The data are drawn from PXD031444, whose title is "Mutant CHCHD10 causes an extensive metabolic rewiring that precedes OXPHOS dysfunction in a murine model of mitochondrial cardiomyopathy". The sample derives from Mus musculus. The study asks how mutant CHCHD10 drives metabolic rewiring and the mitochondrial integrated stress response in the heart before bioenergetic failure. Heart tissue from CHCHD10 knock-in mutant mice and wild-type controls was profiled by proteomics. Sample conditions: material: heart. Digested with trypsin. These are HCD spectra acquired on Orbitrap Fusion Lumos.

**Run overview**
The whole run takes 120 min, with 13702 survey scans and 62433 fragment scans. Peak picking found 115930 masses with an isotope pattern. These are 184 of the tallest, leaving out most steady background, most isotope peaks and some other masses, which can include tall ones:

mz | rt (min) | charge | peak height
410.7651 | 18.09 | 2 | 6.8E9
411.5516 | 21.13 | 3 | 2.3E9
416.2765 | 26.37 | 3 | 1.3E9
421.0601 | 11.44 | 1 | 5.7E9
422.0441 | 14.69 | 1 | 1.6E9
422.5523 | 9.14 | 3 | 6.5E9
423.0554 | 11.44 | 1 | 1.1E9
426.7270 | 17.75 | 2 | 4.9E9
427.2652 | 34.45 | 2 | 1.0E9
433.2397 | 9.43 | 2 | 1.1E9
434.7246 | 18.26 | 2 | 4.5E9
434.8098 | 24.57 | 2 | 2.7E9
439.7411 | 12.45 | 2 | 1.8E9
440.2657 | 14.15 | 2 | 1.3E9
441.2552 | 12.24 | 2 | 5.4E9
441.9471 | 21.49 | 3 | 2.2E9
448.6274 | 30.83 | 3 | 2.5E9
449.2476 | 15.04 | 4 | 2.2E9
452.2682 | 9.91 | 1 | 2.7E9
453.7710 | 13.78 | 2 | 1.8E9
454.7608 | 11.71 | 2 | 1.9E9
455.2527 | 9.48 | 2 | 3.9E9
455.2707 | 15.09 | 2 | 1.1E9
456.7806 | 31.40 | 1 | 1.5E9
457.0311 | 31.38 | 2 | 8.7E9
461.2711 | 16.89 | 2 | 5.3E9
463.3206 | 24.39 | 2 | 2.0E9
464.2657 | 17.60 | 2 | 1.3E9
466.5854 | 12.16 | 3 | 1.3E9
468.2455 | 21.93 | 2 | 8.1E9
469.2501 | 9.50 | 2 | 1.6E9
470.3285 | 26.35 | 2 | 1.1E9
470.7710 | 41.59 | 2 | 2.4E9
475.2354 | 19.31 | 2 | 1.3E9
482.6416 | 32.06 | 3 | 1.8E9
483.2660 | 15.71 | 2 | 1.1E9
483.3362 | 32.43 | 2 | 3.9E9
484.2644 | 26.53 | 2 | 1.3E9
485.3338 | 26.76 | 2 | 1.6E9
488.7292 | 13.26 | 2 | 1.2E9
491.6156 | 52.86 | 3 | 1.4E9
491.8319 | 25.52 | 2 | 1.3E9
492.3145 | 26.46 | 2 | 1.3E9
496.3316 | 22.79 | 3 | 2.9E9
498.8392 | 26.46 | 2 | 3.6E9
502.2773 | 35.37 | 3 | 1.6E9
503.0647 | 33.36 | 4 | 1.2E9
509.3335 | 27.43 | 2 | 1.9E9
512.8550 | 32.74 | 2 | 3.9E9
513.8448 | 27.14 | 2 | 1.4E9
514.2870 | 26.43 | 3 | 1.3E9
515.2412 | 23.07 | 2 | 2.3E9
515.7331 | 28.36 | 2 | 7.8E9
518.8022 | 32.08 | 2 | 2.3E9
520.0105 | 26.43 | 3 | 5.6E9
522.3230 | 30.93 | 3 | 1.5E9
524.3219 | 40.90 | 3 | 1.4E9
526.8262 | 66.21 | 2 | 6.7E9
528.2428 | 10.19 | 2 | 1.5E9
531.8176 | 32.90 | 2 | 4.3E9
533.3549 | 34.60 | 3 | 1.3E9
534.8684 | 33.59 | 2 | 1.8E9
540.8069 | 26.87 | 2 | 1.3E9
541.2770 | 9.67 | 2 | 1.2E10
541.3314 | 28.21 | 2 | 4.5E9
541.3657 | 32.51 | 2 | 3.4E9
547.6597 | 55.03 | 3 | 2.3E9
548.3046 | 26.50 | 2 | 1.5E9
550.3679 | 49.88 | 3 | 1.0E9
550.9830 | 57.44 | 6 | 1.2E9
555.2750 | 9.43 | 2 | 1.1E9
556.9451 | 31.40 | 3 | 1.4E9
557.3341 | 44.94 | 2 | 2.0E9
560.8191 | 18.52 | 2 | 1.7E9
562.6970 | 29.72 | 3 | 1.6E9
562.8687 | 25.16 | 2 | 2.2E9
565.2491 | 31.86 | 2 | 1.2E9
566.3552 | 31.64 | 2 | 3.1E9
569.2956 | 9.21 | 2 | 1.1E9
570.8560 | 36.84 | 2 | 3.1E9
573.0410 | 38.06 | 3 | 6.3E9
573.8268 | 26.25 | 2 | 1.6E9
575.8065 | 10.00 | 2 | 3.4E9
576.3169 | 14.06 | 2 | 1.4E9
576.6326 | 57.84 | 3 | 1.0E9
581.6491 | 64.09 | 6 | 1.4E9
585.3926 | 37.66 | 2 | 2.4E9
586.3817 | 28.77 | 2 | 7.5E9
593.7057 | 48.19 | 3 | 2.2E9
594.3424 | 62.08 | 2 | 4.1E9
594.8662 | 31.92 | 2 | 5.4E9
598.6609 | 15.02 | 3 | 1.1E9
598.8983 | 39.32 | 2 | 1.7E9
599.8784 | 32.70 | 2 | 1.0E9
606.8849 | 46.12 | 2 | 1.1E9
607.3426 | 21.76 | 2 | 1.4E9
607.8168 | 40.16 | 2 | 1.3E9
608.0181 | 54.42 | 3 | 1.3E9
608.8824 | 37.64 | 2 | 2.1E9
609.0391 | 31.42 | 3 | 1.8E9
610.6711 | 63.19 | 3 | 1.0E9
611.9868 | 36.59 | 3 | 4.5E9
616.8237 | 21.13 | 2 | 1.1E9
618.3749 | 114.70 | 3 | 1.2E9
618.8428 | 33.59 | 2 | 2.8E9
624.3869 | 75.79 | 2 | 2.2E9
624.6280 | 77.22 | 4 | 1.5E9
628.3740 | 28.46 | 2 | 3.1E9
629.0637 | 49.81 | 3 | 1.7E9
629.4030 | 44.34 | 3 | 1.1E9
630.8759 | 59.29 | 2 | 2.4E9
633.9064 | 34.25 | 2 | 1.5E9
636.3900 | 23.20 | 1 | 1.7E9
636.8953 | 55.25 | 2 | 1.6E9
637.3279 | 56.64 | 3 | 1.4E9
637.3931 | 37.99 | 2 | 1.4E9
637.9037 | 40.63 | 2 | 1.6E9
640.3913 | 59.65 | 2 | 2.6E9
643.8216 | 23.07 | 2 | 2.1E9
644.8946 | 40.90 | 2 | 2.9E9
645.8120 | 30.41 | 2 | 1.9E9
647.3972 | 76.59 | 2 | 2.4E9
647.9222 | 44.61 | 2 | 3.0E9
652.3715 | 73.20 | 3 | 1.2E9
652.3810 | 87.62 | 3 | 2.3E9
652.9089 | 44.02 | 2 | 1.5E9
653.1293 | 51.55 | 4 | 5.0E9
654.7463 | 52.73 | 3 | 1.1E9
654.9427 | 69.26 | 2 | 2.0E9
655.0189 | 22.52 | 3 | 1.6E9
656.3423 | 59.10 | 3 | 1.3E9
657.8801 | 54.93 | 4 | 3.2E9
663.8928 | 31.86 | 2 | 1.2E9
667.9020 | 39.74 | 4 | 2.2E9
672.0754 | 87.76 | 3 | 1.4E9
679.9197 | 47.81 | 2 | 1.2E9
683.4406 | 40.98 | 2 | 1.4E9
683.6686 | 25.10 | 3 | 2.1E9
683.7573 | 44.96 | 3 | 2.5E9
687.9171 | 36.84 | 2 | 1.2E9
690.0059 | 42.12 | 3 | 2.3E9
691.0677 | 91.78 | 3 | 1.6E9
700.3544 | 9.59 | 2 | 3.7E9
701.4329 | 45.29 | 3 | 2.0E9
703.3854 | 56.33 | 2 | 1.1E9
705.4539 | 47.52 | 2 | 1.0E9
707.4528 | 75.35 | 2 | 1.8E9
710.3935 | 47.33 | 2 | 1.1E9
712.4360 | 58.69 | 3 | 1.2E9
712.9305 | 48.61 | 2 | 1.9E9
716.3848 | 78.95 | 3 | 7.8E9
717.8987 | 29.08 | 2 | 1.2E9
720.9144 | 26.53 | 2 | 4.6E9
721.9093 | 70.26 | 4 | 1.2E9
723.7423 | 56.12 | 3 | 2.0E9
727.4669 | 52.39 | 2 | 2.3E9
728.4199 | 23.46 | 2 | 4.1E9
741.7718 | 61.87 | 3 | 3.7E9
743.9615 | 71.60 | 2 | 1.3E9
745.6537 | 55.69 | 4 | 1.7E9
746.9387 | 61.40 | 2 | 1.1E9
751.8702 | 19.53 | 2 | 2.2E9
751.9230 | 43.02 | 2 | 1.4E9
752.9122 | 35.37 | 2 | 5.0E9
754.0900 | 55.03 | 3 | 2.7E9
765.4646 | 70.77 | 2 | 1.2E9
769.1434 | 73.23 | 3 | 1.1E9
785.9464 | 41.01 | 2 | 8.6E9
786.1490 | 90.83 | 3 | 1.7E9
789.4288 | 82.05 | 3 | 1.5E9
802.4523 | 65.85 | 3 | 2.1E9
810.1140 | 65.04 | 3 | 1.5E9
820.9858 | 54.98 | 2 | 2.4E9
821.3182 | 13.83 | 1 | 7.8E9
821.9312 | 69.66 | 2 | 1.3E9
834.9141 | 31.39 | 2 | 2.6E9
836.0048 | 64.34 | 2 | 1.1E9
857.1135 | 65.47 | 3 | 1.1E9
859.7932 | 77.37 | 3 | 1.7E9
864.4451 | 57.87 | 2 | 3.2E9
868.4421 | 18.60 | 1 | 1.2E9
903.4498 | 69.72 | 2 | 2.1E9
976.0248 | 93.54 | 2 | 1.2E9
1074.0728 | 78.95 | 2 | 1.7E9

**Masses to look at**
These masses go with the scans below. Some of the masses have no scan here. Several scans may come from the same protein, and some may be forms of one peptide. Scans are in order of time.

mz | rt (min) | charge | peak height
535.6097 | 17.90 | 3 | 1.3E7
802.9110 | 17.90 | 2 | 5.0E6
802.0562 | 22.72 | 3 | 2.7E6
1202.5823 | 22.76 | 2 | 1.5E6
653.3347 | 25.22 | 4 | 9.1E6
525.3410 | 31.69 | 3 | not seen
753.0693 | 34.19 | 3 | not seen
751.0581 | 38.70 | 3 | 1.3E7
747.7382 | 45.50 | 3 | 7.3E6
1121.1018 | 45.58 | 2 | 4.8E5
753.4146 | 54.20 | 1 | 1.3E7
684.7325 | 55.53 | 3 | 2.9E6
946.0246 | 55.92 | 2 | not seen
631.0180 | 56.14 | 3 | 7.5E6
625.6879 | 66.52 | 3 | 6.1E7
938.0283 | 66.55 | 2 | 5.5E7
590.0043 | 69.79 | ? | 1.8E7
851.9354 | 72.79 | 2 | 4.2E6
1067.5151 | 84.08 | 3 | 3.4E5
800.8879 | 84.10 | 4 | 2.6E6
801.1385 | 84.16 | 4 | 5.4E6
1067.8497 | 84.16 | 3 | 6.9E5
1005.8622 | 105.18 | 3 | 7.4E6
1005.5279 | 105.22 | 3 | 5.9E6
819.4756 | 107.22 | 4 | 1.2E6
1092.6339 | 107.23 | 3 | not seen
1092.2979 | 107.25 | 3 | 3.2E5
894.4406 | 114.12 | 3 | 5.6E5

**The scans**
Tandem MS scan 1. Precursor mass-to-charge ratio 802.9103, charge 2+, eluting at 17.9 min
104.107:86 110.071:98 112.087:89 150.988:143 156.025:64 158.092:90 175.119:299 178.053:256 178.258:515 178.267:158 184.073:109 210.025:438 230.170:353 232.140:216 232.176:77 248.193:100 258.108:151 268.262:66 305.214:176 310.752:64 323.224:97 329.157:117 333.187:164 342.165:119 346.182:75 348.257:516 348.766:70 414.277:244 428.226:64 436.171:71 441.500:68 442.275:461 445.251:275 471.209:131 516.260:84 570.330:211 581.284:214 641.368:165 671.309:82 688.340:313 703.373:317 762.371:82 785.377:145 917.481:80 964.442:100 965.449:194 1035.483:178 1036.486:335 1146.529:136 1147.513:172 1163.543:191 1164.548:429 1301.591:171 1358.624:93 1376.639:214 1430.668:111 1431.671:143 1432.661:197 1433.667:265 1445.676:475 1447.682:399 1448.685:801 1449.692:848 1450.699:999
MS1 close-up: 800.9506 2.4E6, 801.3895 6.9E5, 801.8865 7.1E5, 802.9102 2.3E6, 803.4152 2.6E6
Peaks accounted for:
ion	m/z
immonium H	110.071
immonium R-NH3	112.087
y_1-NH3+	158.092
y_1+	175.119
y_2+	232.140
tag ion	305.214
y_3-NH3+	329.157
y_3+	346.182
a_1+	414.277
y_4-NH3+	428.226
b_1+	442.275
y_4+	445.251
b_6++	516.260
b_2+	570.330
b_3+	641.368
y_6-NH3+	671.309
y_6+	688.340
b_5+	917.481
y_8+	964.442
y_9+	1035.483
y_10-NH3+	1146.529
y_10+	1163.543
Sequence: [+304.2071]-HQAFENEVNGR (99%)
Protein: Spectrin alpha chain, erythrocytic 1 (Spta1, P08032)

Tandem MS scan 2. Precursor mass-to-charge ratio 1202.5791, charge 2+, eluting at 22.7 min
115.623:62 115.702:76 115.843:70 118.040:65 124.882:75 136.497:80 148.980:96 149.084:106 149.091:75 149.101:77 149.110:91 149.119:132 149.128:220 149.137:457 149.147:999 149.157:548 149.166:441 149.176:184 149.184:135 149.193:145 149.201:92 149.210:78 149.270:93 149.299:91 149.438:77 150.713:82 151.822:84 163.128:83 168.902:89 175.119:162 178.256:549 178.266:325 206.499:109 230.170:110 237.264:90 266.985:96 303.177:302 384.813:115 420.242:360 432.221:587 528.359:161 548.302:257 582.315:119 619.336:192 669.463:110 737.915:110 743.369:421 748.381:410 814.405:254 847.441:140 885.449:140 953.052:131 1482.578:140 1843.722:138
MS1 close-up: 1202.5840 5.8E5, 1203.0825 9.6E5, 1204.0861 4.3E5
Peaks accounted for:
ion	m/z
y_1+	175.119
y_3+	303.177
b_1+	420.242
y_4+	432.221
b_2+	548.302
b_3+	619.336
y_7+	743.369
b_4+	748.381
y_8+	814.405
b_5+	847.441
y_9+	885.449
Sequence: [+304.2071]-DQAEVC[+57.0215]QQQQAAPVDEAGR (99%)
Protein: Spectrin alpha chain, erythrocytic 1 (Spta1, P08032)

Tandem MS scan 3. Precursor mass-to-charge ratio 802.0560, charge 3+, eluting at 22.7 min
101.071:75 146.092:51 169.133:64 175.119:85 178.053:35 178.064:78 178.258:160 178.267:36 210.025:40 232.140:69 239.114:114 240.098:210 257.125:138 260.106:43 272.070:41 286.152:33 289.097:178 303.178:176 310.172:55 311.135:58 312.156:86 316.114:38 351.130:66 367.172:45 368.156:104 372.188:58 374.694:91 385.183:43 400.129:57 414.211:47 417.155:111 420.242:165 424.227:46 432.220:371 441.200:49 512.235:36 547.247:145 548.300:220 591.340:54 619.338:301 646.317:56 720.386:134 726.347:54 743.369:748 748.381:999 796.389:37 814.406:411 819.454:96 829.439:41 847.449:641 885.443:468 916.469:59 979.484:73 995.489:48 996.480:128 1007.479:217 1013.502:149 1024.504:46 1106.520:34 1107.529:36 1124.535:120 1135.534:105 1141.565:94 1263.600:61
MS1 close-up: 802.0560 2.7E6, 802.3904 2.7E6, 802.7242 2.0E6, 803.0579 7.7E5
Same neutral mass as scan 2, in a different charge state and at about the same time. The peaks in common include that scan's b_4+, b_5+, y_1+, y_3+, y_4+, y_7+, y_8+ and y_9+.
Peaks accounted for:
ion	m/z
immonium Q	101.071
y_1+	175.119
y_2+	232.140
QQ internal	257.125
VC[+57.0215] internal	260.106
y_3-NH3+	286.152
C[+57.0215]Q internal	289.097
y_3+	303.178
PVD internal	312.156
DEA internal	316.114
y_7++	372.188
QQQ internal	385.183
y_4-H2O+	414.211
C[+57.0215]QQ internal	417.155
b_1+	420.242
y_4+	432.220
PVDE internal	441.200
PVDEA internal	512.235
y_5+	547.247
b_2+	548.300
a_3+	591.340
b_3+	619.338
y_6+	646.317
a_4+	720.386
y_7-NH3+	726.347
y_7+	743.369
b_4+	748.381
y_8+	814.406
a_5+	819.454
b_5-H2O+	829.439
b_5+	847.449
y_9+	885.443
a_6+	979.484
y_10-H2O+	995.489
y_10-NH3+	996.480
b_6+	1007.479
y_10+	1013.502
y_11-NH3+	1124.535
b_7+	1135.534
y_11+	1141.565
b_8+	1263.600
Sequence: [+304.2071]-DQAEVC[+57.0215]QQQQAAPVDEAGR (99%)
Protein: Spectrin alpha chain, erythrocytic 1 (Spta1, P08032)

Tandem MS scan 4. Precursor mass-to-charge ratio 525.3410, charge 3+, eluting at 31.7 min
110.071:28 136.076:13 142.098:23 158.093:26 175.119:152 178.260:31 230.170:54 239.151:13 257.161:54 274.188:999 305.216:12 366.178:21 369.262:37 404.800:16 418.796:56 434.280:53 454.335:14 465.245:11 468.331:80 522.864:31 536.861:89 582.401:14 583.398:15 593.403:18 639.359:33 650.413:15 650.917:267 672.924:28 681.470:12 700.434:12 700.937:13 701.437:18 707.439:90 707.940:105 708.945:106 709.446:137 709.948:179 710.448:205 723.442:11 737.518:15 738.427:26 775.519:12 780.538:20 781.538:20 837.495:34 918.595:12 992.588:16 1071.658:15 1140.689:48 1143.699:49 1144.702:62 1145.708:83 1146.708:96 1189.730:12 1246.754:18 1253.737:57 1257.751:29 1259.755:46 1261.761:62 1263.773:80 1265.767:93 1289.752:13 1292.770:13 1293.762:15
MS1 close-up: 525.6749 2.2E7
Peaks accounted for:
ion	m/z
immonium H	110.071
y_1-NH3+	158.093
y_1+	175.119
y_2-NH3+	257.161
y_2+	274.188
tag ion	305.216
HLD internal	366.178
b_1++	369.262
b_2++	418.796
VHLD internal	465.245
b_3++	468.331
b_4++	536.861
b_5++	593.403
y_5+	639.359
b_6++	650.917
b_1+	737.518
y_6+	738.427
y_7+	837.495
Sequence: [+304.2071]-K[+304.2071]VVHLDVR (99%)
Protein: Apoptosis-inducing factor 1, mitochondrial (Aifm1, Q9Z0X1)

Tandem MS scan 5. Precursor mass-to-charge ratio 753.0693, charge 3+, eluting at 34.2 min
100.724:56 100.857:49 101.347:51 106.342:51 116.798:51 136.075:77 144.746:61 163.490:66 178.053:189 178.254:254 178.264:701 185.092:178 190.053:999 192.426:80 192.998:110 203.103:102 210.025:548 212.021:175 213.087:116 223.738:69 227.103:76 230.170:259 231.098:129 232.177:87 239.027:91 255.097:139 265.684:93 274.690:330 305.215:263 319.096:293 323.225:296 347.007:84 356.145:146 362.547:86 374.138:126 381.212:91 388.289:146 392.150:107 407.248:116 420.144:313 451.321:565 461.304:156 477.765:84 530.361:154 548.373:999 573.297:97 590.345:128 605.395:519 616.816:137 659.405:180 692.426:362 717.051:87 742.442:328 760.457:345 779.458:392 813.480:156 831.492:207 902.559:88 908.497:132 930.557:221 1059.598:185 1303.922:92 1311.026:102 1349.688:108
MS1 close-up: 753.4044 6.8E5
Peaks accounted for:
ion	m/z
b_1+	190.053
ET-CO internal	203.103
ET-H2O internal	213.087
ET internal	231.098
b_2-CH4SO+	255.097
y_2++	274.690
tag ion	305.215
b_2+	319.096
b_3-CH4SO+	356.145
a_3+	392.150
b_3+	420.144
y_1+	451.321
y_2-H2O+	530.361
y_2+	548.373
y_3+	605.395
b_8-H2O++	616.816
PK[+304.2071]E internal	659.405
y_4+	692.426
ETPK[+304.2071] internal	760.457
y_5+	779.458
PK[+304.2071]ETA internal	831.492
y_6+	908.497
PK[+304.2071]ETAV internal	930.557
b_9+	1349.688
Sequence: [+42.0106]-M[+15.9949]ETPK[+304.2071]ETAVESSGPK[+304.2071] (99%)
Protein: Spectrin alpha chain, erythrocytic 1 (Spta1, P08032)

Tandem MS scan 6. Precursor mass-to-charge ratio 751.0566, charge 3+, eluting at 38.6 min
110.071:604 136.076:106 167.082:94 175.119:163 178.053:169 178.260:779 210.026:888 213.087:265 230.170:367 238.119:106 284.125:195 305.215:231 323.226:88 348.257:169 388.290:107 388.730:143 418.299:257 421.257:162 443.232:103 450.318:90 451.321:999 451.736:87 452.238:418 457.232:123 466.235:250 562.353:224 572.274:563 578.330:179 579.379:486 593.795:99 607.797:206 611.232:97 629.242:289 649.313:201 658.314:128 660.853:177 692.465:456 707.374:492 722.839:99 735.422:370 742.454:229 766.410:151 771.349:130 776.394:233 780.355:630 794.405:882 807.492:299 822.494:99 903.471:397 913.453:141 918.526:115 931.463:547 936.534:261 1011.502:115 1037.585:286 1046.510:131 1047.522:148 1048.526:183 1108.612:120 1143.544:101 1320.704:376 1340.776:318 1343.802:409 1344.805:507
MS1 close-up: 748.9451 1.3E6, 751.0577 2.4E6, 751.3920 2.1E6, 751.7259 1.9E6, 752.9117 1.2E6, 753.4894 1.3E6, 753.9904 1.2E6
Peaks accounted for:
ion	m/z
immonium H	110.071
PD internal	213.087
PDA internal	284.125
tag ion	305.215
b_1+	418.299
y_1+	451.321
b_5-H2O++	457.232
b_5++	466.235
y_2-NH3+	562.353
b_7++	572.274
b_2+	578.330
y_2+	579.379
b_8++	607.797
PDATED internal	629.242
b_9-H2O++	649.313
b_9++	658.314
y_9++	660.853
y_3+	692.465
b_3+	707.374
b_10++	722.839
a_4+	766.410
b_11-H2O++	771.349
b_4-H2O+	776.394
b_11++	780.355
b_4+	794.405
y_4+	807.492
a_5+	903.471
b_5-H2O+	913.453
y_5-H2O+	918.526
b_5+	931.463
y_5+	936.534
y_6+	1037.585
y_7+	1108.612
b_7+	1143.544
y_9+	1320.704
Sequence: [+304.2071]-LC[+57.0215]ESHPDATEDLQK[+304.2071] (99%)
Protein: Spectrin alpha chain, erythrocytic 1 (Spta1, P08032)

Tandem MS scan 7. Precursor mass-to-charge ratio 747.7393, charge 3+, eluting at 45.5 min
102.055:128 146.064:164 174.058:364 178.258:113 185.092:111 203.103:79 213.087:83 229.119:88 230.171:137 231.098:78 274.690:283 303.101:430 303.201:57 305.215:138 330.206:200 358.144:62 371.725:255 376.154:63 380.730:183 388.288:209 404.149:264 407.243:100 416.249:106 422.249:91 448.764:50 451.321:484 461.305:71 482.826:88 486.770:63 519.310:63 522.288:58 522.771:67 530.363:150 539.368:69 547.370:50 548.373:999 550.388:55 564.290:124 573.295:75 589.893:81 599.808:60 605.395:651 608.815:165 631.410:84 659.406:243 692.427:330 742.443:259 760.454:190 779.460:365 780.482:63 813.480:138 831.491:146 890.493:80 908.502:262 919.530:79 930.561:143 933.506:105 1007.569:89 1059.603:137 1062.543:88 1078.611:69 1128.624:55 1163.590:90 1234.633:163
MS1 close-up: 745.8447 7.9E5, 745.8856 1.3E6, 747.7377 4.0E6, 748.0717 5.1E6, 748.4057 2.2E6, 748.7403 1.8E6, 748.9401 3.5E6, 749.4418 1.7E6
Compared with scan 5, the neutral mass is about 15.99 Da lighter. The peaks in common include scan 5's y_1+, y_2+, y_2++, y_3+, y_4+, y_5+ and y_6+. Moved by the same mass: scan 5's b_1+ to 174.058, b_2+ to 303.101, b_3+ to 404.149.
Peaks accounted for:
ion	m/z
immonium E	102.055
a_1+	146.064
b_1+	174.058
ET-CO internal	203.103
ET-H2O internal	213.087
VE internal	229.119
ET internal	231.098
y_2++	274.690
b_2+	303.101
y_3++	303.201
tag ion	305.215
a_3+	376.154
b_3+	404.149
y_1+	451.321
b_6-H2O++	522.771
y_2-H2O+	530.363
y_2+	548.373
b_7-H2O++	573.295
y_3+	605.395
b_8-H2O++	608.815
TPK[+304.2071] internal	631.410
PK[+304.2071]E internal	659.406
y_4+	692.427
ETPK[+304.2071] internal	760.454
y_5+	779.460
PK[+304.2071]ETA internal	831.491
y_6-H2O+	890.493
y_6+	908.502
y_12++	919.530
PK[+304.2071]ETAV internal	930.561
b_5+	933.506
y_7+	1007.569
b_6+	1062.543
y_8+	1078.611
b_7+	1163.590
b_8+	1234.633
Sequence: [+42.0106]-METPK[+304.2071]ETAVESSGPK[+304.2071] (99%)
Protein: Spectrin alpha chain, erythrocytic 1 (Spta1, P08032)

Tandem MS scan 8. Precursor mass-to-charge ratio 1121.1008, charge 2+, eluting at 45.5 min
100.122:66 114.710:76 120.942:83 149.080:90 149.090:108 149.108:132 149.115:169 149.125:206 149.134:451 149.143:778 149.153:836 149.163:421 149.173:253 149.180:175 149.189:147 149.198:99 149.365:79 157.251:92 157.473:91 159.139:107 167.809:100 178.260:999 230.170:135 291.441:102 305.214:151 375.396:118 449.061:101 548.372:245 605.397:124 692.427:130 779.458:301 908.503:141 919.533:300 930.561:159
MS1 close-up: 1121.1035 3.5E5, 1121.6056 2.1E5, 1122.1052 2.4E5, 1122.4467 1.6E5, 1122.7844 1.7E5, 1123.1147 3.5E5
The same neutral mass as scan 7, at another charge and at about the same time. Shared peaks include that scan's y_2+, y_3+, y_4+, y_5+, y_6+ and y_12++.
Peaks accounted for:
ion	m/z
tag ion	305.214
y_2+	548.372
y_3+	605.397
y_4+	692.427
y_5+	779.458
y_6+	908.503
y_12++	919.533
Sequence: [+42.0106]-METPK[+304.2071]ETAVESSGPK[+304.2071] (90%)
Protein: Spectrin alpha chain, erythrocytic 1 (Spta1, P08032)

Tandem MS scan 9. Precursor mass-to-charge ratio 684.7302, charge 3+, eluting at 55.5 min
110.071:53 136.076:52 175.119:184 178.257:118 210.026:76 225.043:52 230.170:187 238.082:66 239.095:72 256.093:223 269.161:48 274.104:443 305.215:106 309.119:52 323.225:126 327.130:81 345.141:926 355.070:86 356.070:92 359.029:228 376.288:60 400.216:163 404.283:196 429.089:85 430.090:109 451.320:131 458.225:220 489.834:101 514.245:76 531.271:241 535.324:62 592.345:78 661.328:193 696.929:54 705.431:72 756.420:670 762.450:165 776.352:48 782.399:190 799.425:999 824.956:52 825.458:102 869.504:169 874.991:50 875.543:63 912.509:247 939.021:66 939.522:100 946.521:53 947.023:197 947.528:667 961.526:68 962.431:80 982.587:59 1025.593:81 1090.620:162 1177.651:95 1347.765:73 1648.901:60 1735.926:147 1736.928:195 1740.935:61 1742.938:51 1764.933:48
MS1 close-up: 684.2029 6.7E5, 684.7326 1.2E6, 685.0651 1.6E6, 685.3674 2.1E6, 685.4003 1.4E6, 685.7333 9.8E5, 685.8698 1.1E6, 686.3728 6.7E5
Peaks accounted for:
ion	m/z
y_1+	175.119
tag ion	305.215
a_1+	376.288
b_1+	404.283
b_2+	535.324
b_3+	592.345
b_4+	705.431
b_5+	762.450
y_12++	824.956
y_12++ iso1	825.458
b_6+	875.543
y_6+	1090.620
y_7+	1177.651
y_9+	1347.765
y_12+	1648.901
Sequence: [+304.2071]-VMGLGLSPEEK[+304.2071]QR (90%)
Protein: Apoptosis-inducing factor 1, mitochondrial (Aifm1, Q9Z0X1)

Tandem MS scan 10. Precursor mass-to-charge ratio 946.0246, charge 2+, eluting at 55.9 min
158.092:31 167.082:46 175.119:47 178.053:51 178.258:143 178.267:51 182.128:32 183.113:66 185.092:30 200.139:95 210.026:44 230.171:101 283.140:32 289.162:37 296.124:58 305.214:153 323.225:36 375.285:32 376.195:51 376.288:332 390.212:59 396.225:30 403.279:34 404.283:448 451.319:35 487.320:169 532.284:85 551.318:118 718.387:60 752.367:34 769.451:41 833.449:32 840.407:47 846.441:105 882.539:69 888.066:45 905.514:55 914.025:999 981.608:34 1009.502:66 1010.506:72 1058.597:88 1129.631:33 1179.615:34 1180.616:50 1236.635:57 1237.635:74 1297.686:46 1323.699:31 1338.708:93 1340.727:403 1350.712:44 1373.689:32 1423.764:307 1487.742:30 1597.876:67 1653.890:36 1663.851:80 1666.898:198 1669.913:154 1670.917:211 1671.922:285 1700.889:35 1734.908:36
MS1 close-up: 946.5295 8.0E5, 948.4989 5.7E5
Peaks accounted for:
ion	m/z
y_1-NH3+	158.092
y_1+	175.119
PNA internal	283.140
y_3+	289.162
tag ion	305.214
y_4+	376.195
a_1+	376.288
PNAI internal	396.225
b_1+	404.283
b_2-CH4SO+	487.320
y_6+	532.284
b_2+	551.318
y_8+	718.387
b_5-CH4SO+	769.451
b_5+	833.449
y_9+	846.441
b_6-CH4SO+	882.539
prec-CH4SO++	914.025
b_7-CH4SO+	981.608
y_11+	1058.597
y_12+	1129.631
y_14-NH3+	1323.699
y_14+	1340.727
y_15-CH4SO+	1423.764
Sequence: [+304.2071]-VM[+15.9949]PNAIVQSVGVSGGR (99%)
Protein: Apoptosis-inducing factor 1, mitochondrial (Aifm1, Q9Z0X1)

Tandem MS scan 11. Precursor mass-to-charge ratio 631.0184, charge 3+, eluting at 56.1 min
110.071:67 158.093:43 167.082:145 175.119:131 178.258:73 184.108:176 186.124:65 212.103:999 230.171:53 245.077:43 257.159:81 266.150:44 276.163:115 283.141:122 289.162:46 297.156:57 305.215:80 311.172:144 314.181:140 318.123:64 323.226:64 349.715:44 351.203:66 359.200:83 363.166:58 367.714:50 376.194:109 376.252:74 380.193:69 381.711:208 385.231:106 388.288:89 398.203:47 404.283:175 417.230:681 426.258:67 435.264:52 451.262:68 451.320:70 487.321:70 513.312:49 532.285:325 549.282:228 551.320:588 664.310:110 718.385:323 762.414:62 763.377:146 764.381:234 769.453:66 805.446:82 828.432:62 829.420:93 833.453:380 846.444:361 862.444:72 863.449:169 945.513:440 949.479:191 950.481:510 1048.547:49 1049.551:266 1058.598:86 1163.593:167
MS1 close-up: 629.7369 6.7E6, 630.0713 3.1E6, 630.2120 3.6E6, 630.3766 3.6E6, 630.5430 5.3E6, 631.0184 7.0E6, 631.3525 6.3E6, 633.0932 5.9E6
Same neutral mass as scan 10, at another charge and at about the same time. The peaks in common include that scan's b_5+, y_1+, y_3+, y_4+, y_6+, y_8+, y_9+ and y_11+.
Peaks accounted for:
ion	m/z
y_1-NH3+	158.093
y_1+	175.119
PNA internal	283.141
y_3+	289.162
tag ion	305.215
y_4+	376.194
b_1+	404.283
b_2-CH4SO+	487.321
y_6+	532.285
b_2+	551.320
y_8+	718.385
b_4+	762.414
b_5-CH4SO+	769.453
y_9-H2O+	828.432
y_9-NH3+	829.420
b_5+	833.453
y_9+	846.444
y_10+	945.513
y_11+	1058.598
Sequence: [+304.2071]-VM[+15.9949]PNAIVQSVGVSGGR (99%)
Protein: Apoptosis-inducing factor 1, mitochondrial (Aifm1, Q9Z0X1)

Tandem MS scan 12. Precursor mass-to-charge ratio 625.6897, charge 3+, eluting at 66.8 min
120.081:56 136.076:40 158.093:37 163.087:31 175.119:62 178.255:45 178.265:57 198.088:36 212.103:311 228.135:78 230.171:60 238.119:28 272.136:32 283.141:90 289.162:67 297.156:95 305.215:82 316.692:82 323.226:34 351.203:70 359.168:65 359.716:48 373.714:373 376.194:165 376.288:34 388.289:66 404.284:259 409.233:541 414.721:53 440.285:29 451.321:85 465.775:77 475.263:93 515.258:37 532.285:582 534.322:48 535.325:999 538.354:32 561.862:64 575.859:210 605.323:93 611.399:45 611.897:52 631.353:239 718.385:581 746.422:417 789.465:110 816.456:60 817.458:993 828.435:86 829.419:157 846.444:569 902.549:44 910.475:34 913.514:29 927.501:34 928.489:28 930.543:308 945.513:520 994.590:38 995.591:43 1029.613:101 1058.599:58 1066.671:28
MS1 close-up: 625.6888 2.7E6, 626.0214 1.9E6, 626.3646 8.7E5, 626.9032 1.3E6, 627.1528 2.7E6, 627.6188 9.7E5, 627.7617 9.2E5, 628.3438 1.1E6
Compared with scan 11, this peptide measures about 15.99 Da lighter. Shared peaks include scan 11's y_1+, y_3+, y_4+, y_6+, y_8+, y_9+, y_10+ and y_11+. Shifted by that mass: that scan's b_2+ to 535.325, b_4+ to 746.422, b_5+ to 817.458.
Peaks accounted for:
ion	m/z
y_1-NH3+	158.093
y_1+	175.119
PN internal	212.103
VQ internal	228.135
y_3-NH3+	272.136
PNA internal	283.141
y_3+	289.162
tag ion	305.215
y_4-NH3+	359.168
y_4+	376.194
a_1+	376.288
b_1+	404.284
y_9-H2O++	414.721
y_5+	475.263
y_6-NH3+	515.258
y_6+	532.285
b_2+	535.325
y_7+	631.353
y_8+	718.385
b_4+	746.422
a_5+	789.465
b_5+	817.458
y_9-H2O+	828.435
y_9-NH3+	829.419
y_9+	846.444
a_6+	902.549
b_6-NH3+	913.514
y_10-H2O+	927.501
y_10-NH3+	928.489
b_6+	930.543
y_10+	945.513
b_7+	1029.613
y_11+	1058.599
Sequence: [+304.2071]-VMPNAIVQSVGVSGGR (99%)
Protein: Apoptosis-inducing factor 1, mitochondrial (Aifm1, Q9Z0X1)

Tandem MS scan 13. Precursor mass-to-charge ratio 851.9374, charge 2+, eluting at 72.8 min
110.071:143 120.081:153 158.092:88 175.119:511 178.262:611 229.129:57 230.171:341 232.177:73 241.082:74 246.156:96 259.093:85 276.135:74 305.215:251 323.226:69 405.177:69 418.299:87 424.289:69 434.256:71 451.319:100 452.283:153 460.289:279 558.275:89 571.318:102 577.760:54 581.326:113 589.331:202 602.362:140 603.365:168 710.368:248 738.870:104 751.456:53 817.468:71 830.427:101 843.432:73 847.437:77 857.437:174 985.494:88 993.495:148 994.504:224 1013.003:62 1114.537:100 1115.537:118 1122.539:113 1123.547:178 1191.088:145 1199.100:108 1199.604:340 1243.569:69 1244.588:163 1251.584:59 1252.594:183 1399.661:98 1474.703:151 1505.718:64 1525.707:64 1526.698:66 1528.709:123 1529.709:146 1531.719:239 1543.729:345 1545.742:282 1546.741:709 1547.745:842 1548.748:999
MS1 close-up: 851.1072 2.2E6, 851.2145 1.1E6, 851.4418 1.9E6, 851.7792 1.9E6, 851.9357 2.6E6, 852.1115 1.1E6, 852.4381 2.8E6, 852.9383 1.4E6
Peaks accounted for:
ion	m/z
immonium F	120.081
y_1-NH3+	158.092
y_1+	175.119
y_2-NH3+	229.129
y_2+	246.156
tag ion	305.215
EFQ internal	405.177
a_1+	424.289
b_1+	452.283
y_4+	460.289
y_5-H2O+	571.318
b_2+	581.326
y_5+	589.331
b_3+	710.368
b_4+	857.437
b_5+	985.494
y_8+	993.495
b_6+	1114.537
b_6+ iso1	1115.537
y_9+	1122.539
b_7+	1243.569
y_10+	1251.584
Sequence: [+304.2071]-FEEFQEELTAR (99%)
Protein: Spectrin alpha chain, erythrocytic 1 (Spta1, P08032)

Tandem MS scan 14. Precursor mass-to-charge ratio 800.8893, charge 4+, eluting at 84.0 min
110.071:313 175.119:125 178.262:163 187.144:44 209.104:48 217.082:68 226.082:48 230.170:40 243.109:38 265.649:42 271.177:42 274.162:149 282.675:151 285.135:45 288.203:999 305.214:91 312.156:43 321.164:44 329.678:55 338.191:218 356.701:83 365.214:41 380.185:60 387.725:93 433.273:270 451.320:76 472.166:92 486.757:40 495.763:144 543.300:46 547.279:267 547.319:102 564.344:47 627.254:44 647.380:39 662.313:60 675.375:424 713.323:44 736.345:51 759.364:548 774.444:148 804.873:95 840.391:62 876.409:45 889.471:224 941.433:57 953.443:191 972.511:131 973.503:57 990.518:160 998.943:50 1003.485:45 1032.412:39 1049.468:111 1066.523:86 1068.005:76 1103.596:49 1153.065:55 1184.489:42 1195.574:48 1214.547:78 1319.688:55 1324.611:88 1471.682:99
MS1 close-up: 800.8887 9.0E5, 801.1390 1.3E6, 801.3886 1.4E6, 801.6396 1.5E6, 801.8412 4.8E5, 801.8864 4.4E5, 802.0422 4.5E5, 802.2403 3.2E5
Peaks accounted for:
ion	m/z
immonium H	110.071
y_1+	175.119
AH internal	209.104
DT internal	217.082
NQ internal	243.109
y_2-NH3+	271.177
HF internal	285.135
y_2+	288.203
tag ion	305.214
y_7++	380.185
b_1+	433.273
PDSGD internal	472.166
y_5+	547.279
b_2+	547.319
a_3+	647.380
y_6+	662.313
b_3+	675.375
y_13++	736.345
y_7+	759.364
b_4+	774.444
y_14++	804.873
y_15++	840.391
b_5+	889.471
y_17++	941.433
y_9+	953.443
b_6-H2O+	972.511
b_6+	990.518
y_18++	998.943
b_15++	1003.485
y_19++	1049.468
y_10+	1066.523
b_16++	1068.005
b_7+	1103.596
b_18++	1153.065
y_11+	1195.574
b_9+	1319.688
y_12+	1324.611
y_13+	1471.682
Sequence: [+304.2071]-QNQVDTLTDMAAHFEEIGHPDSGDIR (99%)
Protein: Spectrin alpha chain, erythrocytic 1 (Spta1, P08032)

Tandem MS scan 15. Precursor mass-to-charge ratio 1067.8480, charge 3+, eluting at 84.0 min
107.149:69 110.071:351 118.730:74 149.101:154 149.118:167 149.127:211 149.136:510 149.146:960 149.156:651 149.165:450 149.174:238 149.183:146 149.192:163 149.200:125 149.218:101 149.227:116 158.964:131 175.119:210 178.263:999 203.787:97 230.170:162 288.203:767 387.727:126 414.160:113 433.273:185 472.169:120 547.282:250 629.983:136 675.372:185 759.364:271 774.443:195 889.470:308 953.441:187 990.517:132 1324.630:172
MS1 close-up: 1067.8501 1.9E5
Peaks accounted for:
ion	m/z
immonium H	110.071
y_1+	175.119
y_2+	288.203
b_1+	433.273
PDSGD internal	472.169
y_5+	547.282
b_3+	675.372
y_7+	759.364
b_4+	774.443
b_5+	889.470
y_9+	953.441
b_6+	990.517
Sequence: [+304.2071]-QNQVDTLTDMAAHFEEIGHPDSGDIR selected as M+1 (90%)
Protein: Spectrin alpha chain, erythrocytic 1 (Spta1, P08032)

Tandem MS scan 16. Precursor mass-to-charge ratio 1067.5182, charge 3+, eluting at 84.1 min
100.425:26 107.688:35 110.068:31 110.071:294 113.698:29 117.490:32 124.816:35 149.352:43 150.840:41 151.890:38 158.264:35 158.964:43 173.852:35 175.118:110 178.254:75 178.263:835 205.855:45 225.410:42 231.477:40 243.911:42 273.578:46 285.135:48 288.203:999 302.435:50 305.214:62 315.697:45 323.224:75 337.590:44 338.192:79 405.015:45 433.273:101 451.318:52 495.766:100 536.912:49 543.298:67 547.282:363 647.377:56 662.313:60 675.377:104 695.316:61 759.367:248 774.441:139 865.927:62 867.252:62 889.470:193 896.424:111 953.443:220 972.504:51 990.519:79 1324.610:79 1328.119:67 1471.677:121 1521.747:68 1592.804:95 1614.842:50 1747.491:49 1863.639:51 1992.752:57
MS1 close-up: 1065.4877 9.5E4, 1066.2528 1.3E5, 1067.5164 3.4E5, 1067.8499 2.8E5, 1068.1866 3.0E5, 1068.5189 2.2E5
The same neutral mass as scan 14, at another charge and at about the same time. The peaks in common include scan 14's y_1+, y_2+, y_5+, y_6+, y_7+, y_9+, y_12+ and y_13+.
Peaks accounted for:
ion	m/z
immonium H	110.071
y_1+	175.118
HF internal	285.135
y_2+	288.203
tag ion	305.214
b_1+	433.273
y_5+	547.282
a_3+	647.377
y_6+	662.313
b_3+	675.377
y_7+	759.367
b_4+	774.441
b_5+	889.470
y_8+	896.424
y_9+	953.443
b_6-H2O+	972.504
b_6+	990.519
y_12+	1324.610
y_13+	1471.677
b_11+	1521.747
b_12+	1592.804
Sequence: [+304.2071]-QNQVDTLTDMAAHFEEIGHPDSGDIR (99%)
Protein: Spectrin alpha chain, erythrocytic 1 (Spta1, P08032)

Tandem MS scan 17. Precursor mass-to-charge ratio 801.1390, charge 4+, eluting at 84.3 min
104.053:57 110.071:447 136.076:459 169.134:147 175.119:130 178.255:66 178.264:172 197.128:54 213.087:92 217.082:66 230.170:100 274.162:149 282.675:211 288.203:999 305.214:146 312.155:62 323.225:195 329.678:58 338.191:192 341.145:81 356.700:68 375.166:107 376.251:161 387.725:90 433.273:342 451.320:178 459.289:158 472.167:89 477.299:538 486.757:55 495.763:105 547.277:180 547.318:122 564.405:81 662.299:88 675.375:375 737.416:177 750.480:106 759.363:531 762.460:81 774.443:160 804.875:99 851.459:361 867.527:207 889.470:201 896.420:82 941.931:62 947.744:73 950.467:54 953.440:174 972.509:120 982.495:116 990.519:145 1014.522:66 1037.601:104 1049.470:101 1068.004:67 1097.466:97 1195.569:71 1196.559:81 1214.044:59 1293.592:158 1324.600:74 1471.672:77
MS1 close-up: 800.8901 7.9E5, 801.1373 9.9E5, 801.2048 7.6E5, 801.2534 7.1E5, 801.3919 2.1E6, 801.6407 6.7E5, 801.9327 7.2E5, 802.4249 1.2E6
Peaks accounted for:
ion	m/z
immonium M	104.053
immonium H	110.071
y_1+	175.119
PD internal	213.087
DT internal	217.082
y_2+	288.203
tag ion	305.214
b_1+	433.273
PDSGD internal	472.167
y_5+	547.277
b_2+	547.318
b_3+	675.375
y_7+	759.363
b_4+	774.443
y_14++	804.875
b_5+	889.470
y_8+	896.420
y_9+	953.440
b_6-H2O+	972.509
b_6+	990.519
y_19++	1049.470
b_16++	1068.004
y_11+	1195.569
y_22++	1214.044
y_12+	1324.600
y_13+	1471.672
Sequence: [+304.2071]-QNQVDTLTDMAAHFEEIGHPDSGDIR selected as M+1 (99%)
Protein: Spectrin alpha chain, erythrocytic 1 (Spta1, P08032)

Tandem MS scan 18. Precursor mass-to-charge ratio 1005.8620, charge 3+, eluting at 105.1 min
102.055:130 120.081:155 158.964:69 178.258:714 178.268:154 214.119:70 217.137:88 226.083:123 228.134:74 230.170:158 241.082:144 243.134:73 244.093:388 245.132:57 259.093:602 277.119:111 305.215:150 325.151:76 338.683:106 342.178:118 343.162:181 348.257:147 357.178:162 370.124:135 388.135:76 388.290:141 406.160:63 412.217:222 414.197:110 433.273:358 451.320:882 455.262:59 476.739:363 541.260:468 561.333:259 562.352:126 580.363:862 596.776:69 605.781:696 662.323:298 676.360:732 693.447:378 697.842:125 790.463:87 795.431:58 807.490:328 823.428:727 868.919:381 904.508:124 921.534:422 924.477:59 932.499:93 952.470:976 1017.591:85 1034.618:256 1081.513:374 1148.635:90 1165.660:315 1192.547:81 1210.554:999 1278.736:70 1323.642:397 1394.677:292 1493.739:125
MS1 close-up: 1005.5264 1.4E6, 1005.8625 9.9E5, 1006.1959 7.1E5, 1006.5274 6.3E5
Peaks accounted for:
ion	m/z
immonium E	102.055
immonium F	120.081
VN internal	214.119
IM-CO internal	217.137
LN internal	228.134
EE-H2O internal	241.082
EL internal	243.134
QD internal	244.093
IM internal	245.132
EE internal	259.093
FE internal	277.119
tag ion	305.215
VNE-H2O internal	325.151
LNN internal	342.178
VNE internal	343.162
NEI internal	357.178
EEE-H2O internal	370.124
EEE internal	388.135
FEE internal	406.160
AVNE internal	414.197
b_1+	433.273
y_1+	451.320
LNNL internal	455.262
b_2+	561.333
y_2-H2O+	562.352
y_2+	580.363
b_3+	676.360
y_3+	693.447
y_4-NH3+	790.463
a_4+	795.431
y_4+	807.490
b_4+	823.428
y_5-NH3+	904.508
y_5+	921.534
a_5+	924.477
b_5+	952.470
y_6-NH3+	1017.591
y_6+	1034.618
b_6+	1081.513
y_7-NH3+	1148.635
y_7+	1165.660
b_7-H2O+	1192.547
b_7+	1210.554
y_8+	1278.736
b_8+	1323.642
b_9+	1394.677
b_10+	1493.739
Sequence: [+304.2071]-QQDFEEELAVNEIMLNNLEK[+304.2071] selected as M+1 (99%)
Protein: Spectrin alpha chain, erythrocytic 1 (Spta1, P08032)

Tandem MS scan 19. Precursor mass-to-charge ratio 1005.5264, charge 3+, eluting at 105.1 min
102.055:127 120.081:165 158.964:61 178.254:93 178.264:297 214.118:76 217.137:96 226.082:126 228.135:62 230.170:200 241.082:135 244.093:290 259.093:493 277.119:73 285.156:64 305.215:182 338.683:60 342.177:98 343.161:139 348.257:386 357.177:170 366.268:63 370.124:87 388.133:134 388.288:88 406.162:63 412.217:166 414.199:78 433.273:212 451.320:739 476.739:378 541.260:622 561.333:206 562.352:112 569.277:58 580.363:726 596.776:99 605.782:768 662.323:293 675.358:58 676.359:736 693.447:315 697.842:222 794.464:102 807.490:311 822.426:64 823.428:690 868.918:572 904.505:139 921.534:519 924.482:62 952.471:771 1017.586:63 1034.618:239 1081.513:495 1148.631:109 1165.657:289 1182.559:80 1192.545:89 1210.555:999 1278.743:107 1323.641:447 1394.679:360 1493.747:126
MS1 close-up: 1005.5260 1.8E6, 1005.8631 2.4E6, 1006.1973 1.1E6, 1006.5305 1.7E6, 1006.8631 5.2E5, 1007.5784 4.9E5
Peaks accounted for:
ion	m/z
immonium E	102.055
immonium F	120.081
VN internal	214.118
LN internal	228.135
EE-H2O internal	241.082
QD internal	244.093
EE internal	259.093
FE internal	277.119
AVN internal	285.156
tag ion	305.215
LNN internal	342.177
VNE internal	343.161
NEI internal	357.177
EEE-H2O internal	370.124
EEE internal	388.133
FEE internal	406.162
AVNE internal	414.199
b_1+	433.273
y_1+	451.320
b_2+	561.333
y_2-H2O+	562.352
y_2+	580.363
b_3+	676.359
y_3+	693.447
y_4+	807.490
b_4+	823.428
y_5-NH3+	904.505
y_5+	921.534
a_5+	924.482
b_5+	952.471
y_6-NH3+	1017.586
y_6+	1034.618
b_6+	1081.513
y_7-NH3+	1148.631
y_7+	1165.657
a_7+	1182.559
b_7-H2O+	1192.545
b_7+	1210.555
y_8+	1278.743
b_8+	1323.641
b_9+	1394.679
b_10+	1493.747
Sequence: [+304.2071]-QQDFEEELAVNEIMLNNLEK[+304.2071] (99%)
Protein: Spectrin alpha chain, erythrocytic 1 (Spta1, P08032)

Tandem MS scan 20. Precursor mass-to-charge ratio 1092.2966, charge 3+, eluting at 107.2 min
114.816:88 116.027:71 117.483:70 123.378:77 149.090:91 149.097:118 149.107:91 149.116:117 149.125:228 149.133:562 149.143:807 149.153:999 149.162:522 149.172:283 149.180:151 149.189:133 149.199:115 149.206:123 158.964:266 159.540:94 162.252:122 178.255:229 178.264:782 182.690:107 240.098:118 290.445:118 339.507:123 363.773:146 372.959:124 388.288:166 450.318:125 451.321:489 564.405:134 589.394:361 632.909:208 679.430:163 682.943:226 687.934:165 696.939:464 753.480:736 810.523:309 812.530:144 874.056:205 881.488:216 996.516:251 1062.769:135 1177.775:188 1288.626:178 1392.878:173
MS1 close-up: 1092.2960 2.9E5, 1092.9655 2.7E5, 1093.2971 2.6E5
Peaks accounted for:
ion	m/z
y_1+	451.321
y_2+	564.405
b_5++	589.394
b_6++	632.909
y_3+	679.430
b_7-H2O++	687.934
b_7++	696.939
b_8++	753.480
b_10++	874.056
y_5+	881.488
y_6+	996.516
b_5+	1177.775
b_7+	1392.878
Sequence: [+304.2071]-K[+304.2071]LLVDSQLLQQLYQDSDDLK[+304.2071] (99%)
Protein: Spectrin alpha chain, erythrocytic 1 (Spta1, P08032)

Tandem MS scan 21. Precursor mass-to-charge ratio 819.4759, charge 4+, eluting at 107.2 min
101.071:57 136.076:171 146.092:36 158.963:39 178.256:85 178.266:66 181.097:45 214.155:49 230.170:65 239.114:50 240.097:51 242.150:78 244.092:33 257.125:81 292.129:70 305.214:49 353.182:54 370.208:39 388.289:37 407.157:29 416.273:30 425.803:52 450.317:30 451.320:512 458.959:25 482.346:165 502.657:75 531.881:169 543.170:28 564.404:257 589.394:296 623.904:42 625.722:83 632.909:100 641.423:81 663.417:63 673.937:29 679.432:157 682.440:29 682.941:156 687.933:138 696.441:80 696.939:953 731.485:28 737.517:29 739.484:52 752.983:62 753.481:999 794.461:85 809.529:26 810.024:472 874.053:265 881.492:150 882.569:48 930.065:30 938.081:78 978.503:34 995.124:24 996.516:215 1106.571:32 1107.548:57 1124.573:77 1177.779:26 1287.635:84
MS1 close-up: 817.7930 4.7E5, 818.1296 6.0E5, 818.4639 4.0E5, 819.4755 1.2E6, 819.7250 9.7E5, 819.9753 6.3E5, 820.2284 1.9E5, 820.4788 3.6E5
Same neutral mass as scan 20, at another charge and at about the same time. Recurring here: that scan's b_7++, b_8++, b_10++, y_1+, y_2+, y_3+, y_5+ and y_6+.
Peaks accounted for:
ion	m/z
immonium Q	101.071
immonium Y	136.076
QL-CO internal	214.155
QL internal	242.150
QD internal	244.092
QQ internal	257.125
YQ internal	292.129
tag ion	305.214
LQQ internal	370.208
YQD internal	407.157
b_2++	425.803
y_1+	451.320
b_3++	482.346
b_4++	531.881
y_2+	564.404
b_5++	589.394
b_6-H2O++	623.904
b_6++	632.909
y_3+	679.432
b_7-H2O++	687.933
b_7++	696.939
b_1+	737.517
b_8++	753.481
y_4+	794.461
b_9++	810.024
b_10++	874.053
y_5+	881.492
b_11++	938.081
y_6-H2O+	978.503
y_6+	996.516
y_7-H2O+	1106.571
y_7-NH3+	1107.548
y_7+	1124.573
b_5+	1177.779
y_8+	1287.635
Sequence: [+304.2071]-K[+304.2071]LLVDSQLLQQLYQDSDDLK[+304.2071] (99%)
Protein: Spectrin alpha chain, erythrocytic 1 (Spta1, P08032)

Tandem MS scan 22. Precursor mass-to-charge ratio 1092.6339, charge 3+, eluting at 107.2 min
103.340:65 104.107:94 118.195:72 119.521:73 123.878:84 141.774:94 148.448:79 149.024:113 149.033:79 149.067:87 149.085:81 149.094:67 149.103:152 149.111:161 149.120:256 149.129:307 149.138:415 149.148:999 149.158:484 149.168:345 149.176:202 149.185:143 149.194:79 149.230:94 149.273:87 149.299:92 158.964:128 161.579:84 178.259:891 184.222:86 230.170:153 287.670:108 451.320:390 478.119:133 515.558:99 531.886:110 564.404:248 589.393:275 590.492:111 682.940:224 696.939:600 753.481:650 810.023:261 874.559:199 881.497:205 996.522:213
Peaks accounted for:
ion	m/z
y_1+	451.320
b_4++	531.886
y_2+	564.404
b_5++	589.393
b_7++	696.939
b_8++	753.481
b_9++	810.023
y_5+	881.497
y_6+	996.522
Sequence: [+304.2071]-K[+304.2071]LLVDSQLLQQLYQDSDDLK[+304.2071] selected as M+1 (85%)
Protein: Spectrin alpha chain, erythrocytic 1 (Spta1, P08032)

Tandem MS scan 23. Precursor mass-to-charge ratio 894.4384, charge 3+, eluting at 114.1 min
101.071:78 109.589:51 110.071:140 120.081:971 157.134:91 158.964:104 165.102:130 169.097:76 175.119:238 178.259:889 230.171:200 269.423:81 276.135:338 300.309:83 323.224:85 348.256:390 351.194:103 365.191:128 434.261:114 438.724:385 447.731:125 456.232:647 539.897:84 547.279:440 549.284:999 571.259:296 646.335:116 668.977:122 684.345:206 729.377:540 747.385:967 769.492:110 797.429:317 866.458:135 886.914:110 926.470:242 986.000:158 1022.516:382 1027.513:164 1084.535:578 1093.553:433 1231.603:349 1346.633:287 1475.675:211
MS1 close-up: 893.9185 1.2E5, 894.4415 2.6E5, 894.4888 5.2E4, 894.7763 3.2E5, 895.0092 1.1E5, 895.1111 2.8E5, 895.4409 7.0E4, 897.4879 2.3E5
Peaks accounted for:
ion	m/z
immonium Q	101.071
immonium H	110.071
immonium F	120.081
y_1+	175.119
FQ internal	276.135
b_1+	434.261
y_4+	456.232
b_2+	549.284
y_5+	571.259
b_3+	646.335
y_6+	684.345
b_4-H2O+	729.377
b_4+	747.385
y_7+	797.429
y_8+	926.470
b_6+	1022.516
y_9+	1027.513
y_10+	1084.535
b_7+	1093.553
y_11+	1231.603
y_12+	1346.633
y_13+	1475.675
Sequence: [+304.2071]-EDPTFQALEDFGTELIDSGHR (99%)
Protein: Spectrin alpha chain, erythrocytic 1 (Spta1, P08032)

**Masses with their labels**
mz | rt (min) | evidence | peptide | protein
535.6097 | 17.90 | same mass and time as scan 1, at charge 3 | [+304.2071]-HQAFENEVNGR | Spta1
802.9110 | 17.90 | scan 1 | [+304.2071]-HQAFENEVNGR | Spta1
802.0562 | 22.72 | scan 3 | [+304.2071]-DQAEVC[+57.0215]QQQQAAPVDEAGR | Spta1
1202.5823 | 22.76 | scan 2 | [+304.2071]-DQAEVC[+57.0215]QQQQAAPVDEAGR | Spta1
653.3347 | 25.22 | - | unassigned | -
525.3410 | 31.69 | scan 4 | [+304.2071]-K[+304.2071]VVHLDVR | Aifm1
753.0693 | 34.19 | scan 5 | [+42.0106]-M[+15.9949]ETPK[+304.2071]ETAVESSGPK[+304.2071] | Spta1
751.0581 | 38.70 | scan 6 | [+304.2071]-LC[+57.0215]ESHPDATEDLQK[+304.2071] | Spta1
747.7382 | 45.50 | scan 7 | [+42.0106]-METPK[+304.2071]ETAVESSGPK[+304.2071] | Spta1
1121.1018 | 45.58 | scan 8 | [+42.0106]-METPK[+304.2071]ETAVESSGPK[+304.2071] | Spta1
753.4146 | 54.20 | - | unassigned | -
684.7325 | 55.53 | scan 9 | [+304.2071]-VMGLGLSPEEK[+304.2071]QR | Aifm1
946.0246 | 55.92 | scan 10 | [+304.2071]-VM[+15.9949]PNAIVQSVGVSGGR | Aifm1
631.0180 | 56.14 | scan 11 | [+304.2071]-VM[+15.9949]PNAIVQSVGVSGGR | Aifm1
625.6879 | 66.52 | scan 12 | [+304.2071]-VMPNAIVQSVGVSGGR | Aifm1
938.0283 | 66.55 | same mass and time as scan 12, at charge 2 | [+304.2071]-VMPNAIVQSVGVSGGR | Aifm1
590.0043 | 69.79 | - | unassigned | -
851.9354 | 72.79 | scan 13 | [+304.2071]-FEEFQEELTAR | Spta1
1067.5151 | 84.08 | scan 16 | [+304.2071]-QNQVDTLTDMAAHFEEIGHPDSGDIR | Spta1
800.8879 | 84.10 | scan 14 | [+304.2071]-QNQVDTLTDMAAHFEEIGHPDSGDIR | Spta1
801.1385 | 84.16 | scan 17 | [+304.2071]-QNQVDTLTDMAAHFEEIGHPDSGDIR selected as M+1 | Spta1
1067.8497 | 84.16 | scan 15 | [+304.2071]-QNQVDTLTDMAAHFEEIGHPDSGDIR selected as M+1 | Spta1
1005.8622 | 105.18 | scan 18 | [+304.2071]-QQDFEEELAVNEIMLNNLEK[+304.2071] selected as M+1 | Spta1
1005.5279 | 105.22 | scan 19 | [+304.2071]-QQDFEEELAVNEIMLNNLEK[+304.2071] | Spta1
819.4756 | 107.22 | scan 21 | [+304.2071]-K[+304.2071]LLVDSQLLQQLYQDSDDLK[+304.2071] | Spta1
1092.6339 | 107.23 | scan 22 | [+304.2071]-K[+304.2071]LLVDSQLLQQLYQDSDDLK[+304.2071] selected as M+1 | Spta1
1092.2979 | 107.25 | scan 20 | [+304.2071]-K[+304.2071]LLVDSQLLQQLYQDSDDLK[+304.2071] | Spta1
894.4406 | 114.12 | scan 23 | [+304.2071]-EDPTFQALEDFGTELIDSGHR | Spta1

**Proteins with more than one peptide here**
- Scans 1, 2, 3, 5, 6, 7, 8, 13, 14, 15, 16, 17, 18, 19, 20, 21, 22 and 23: 9 peptides of Spectrin alpha chain, erythrocytic 1 (Spta1, P08032). These scans cover residues 1-15, 198-208, 574-593, 621-640, 738-763, 958-976, 1247-1260, 1339-1359 and 1539-1549 of its 2415 residues.
- Scans 4, 9, 10, 11 and 12: 3 peptides of Apoptosis-inducing factor 1, mitochondrial (Aifm1, Q9Z0X1). These scans cover residues 98-110, 231-238 and 362-377 of its 612 residues.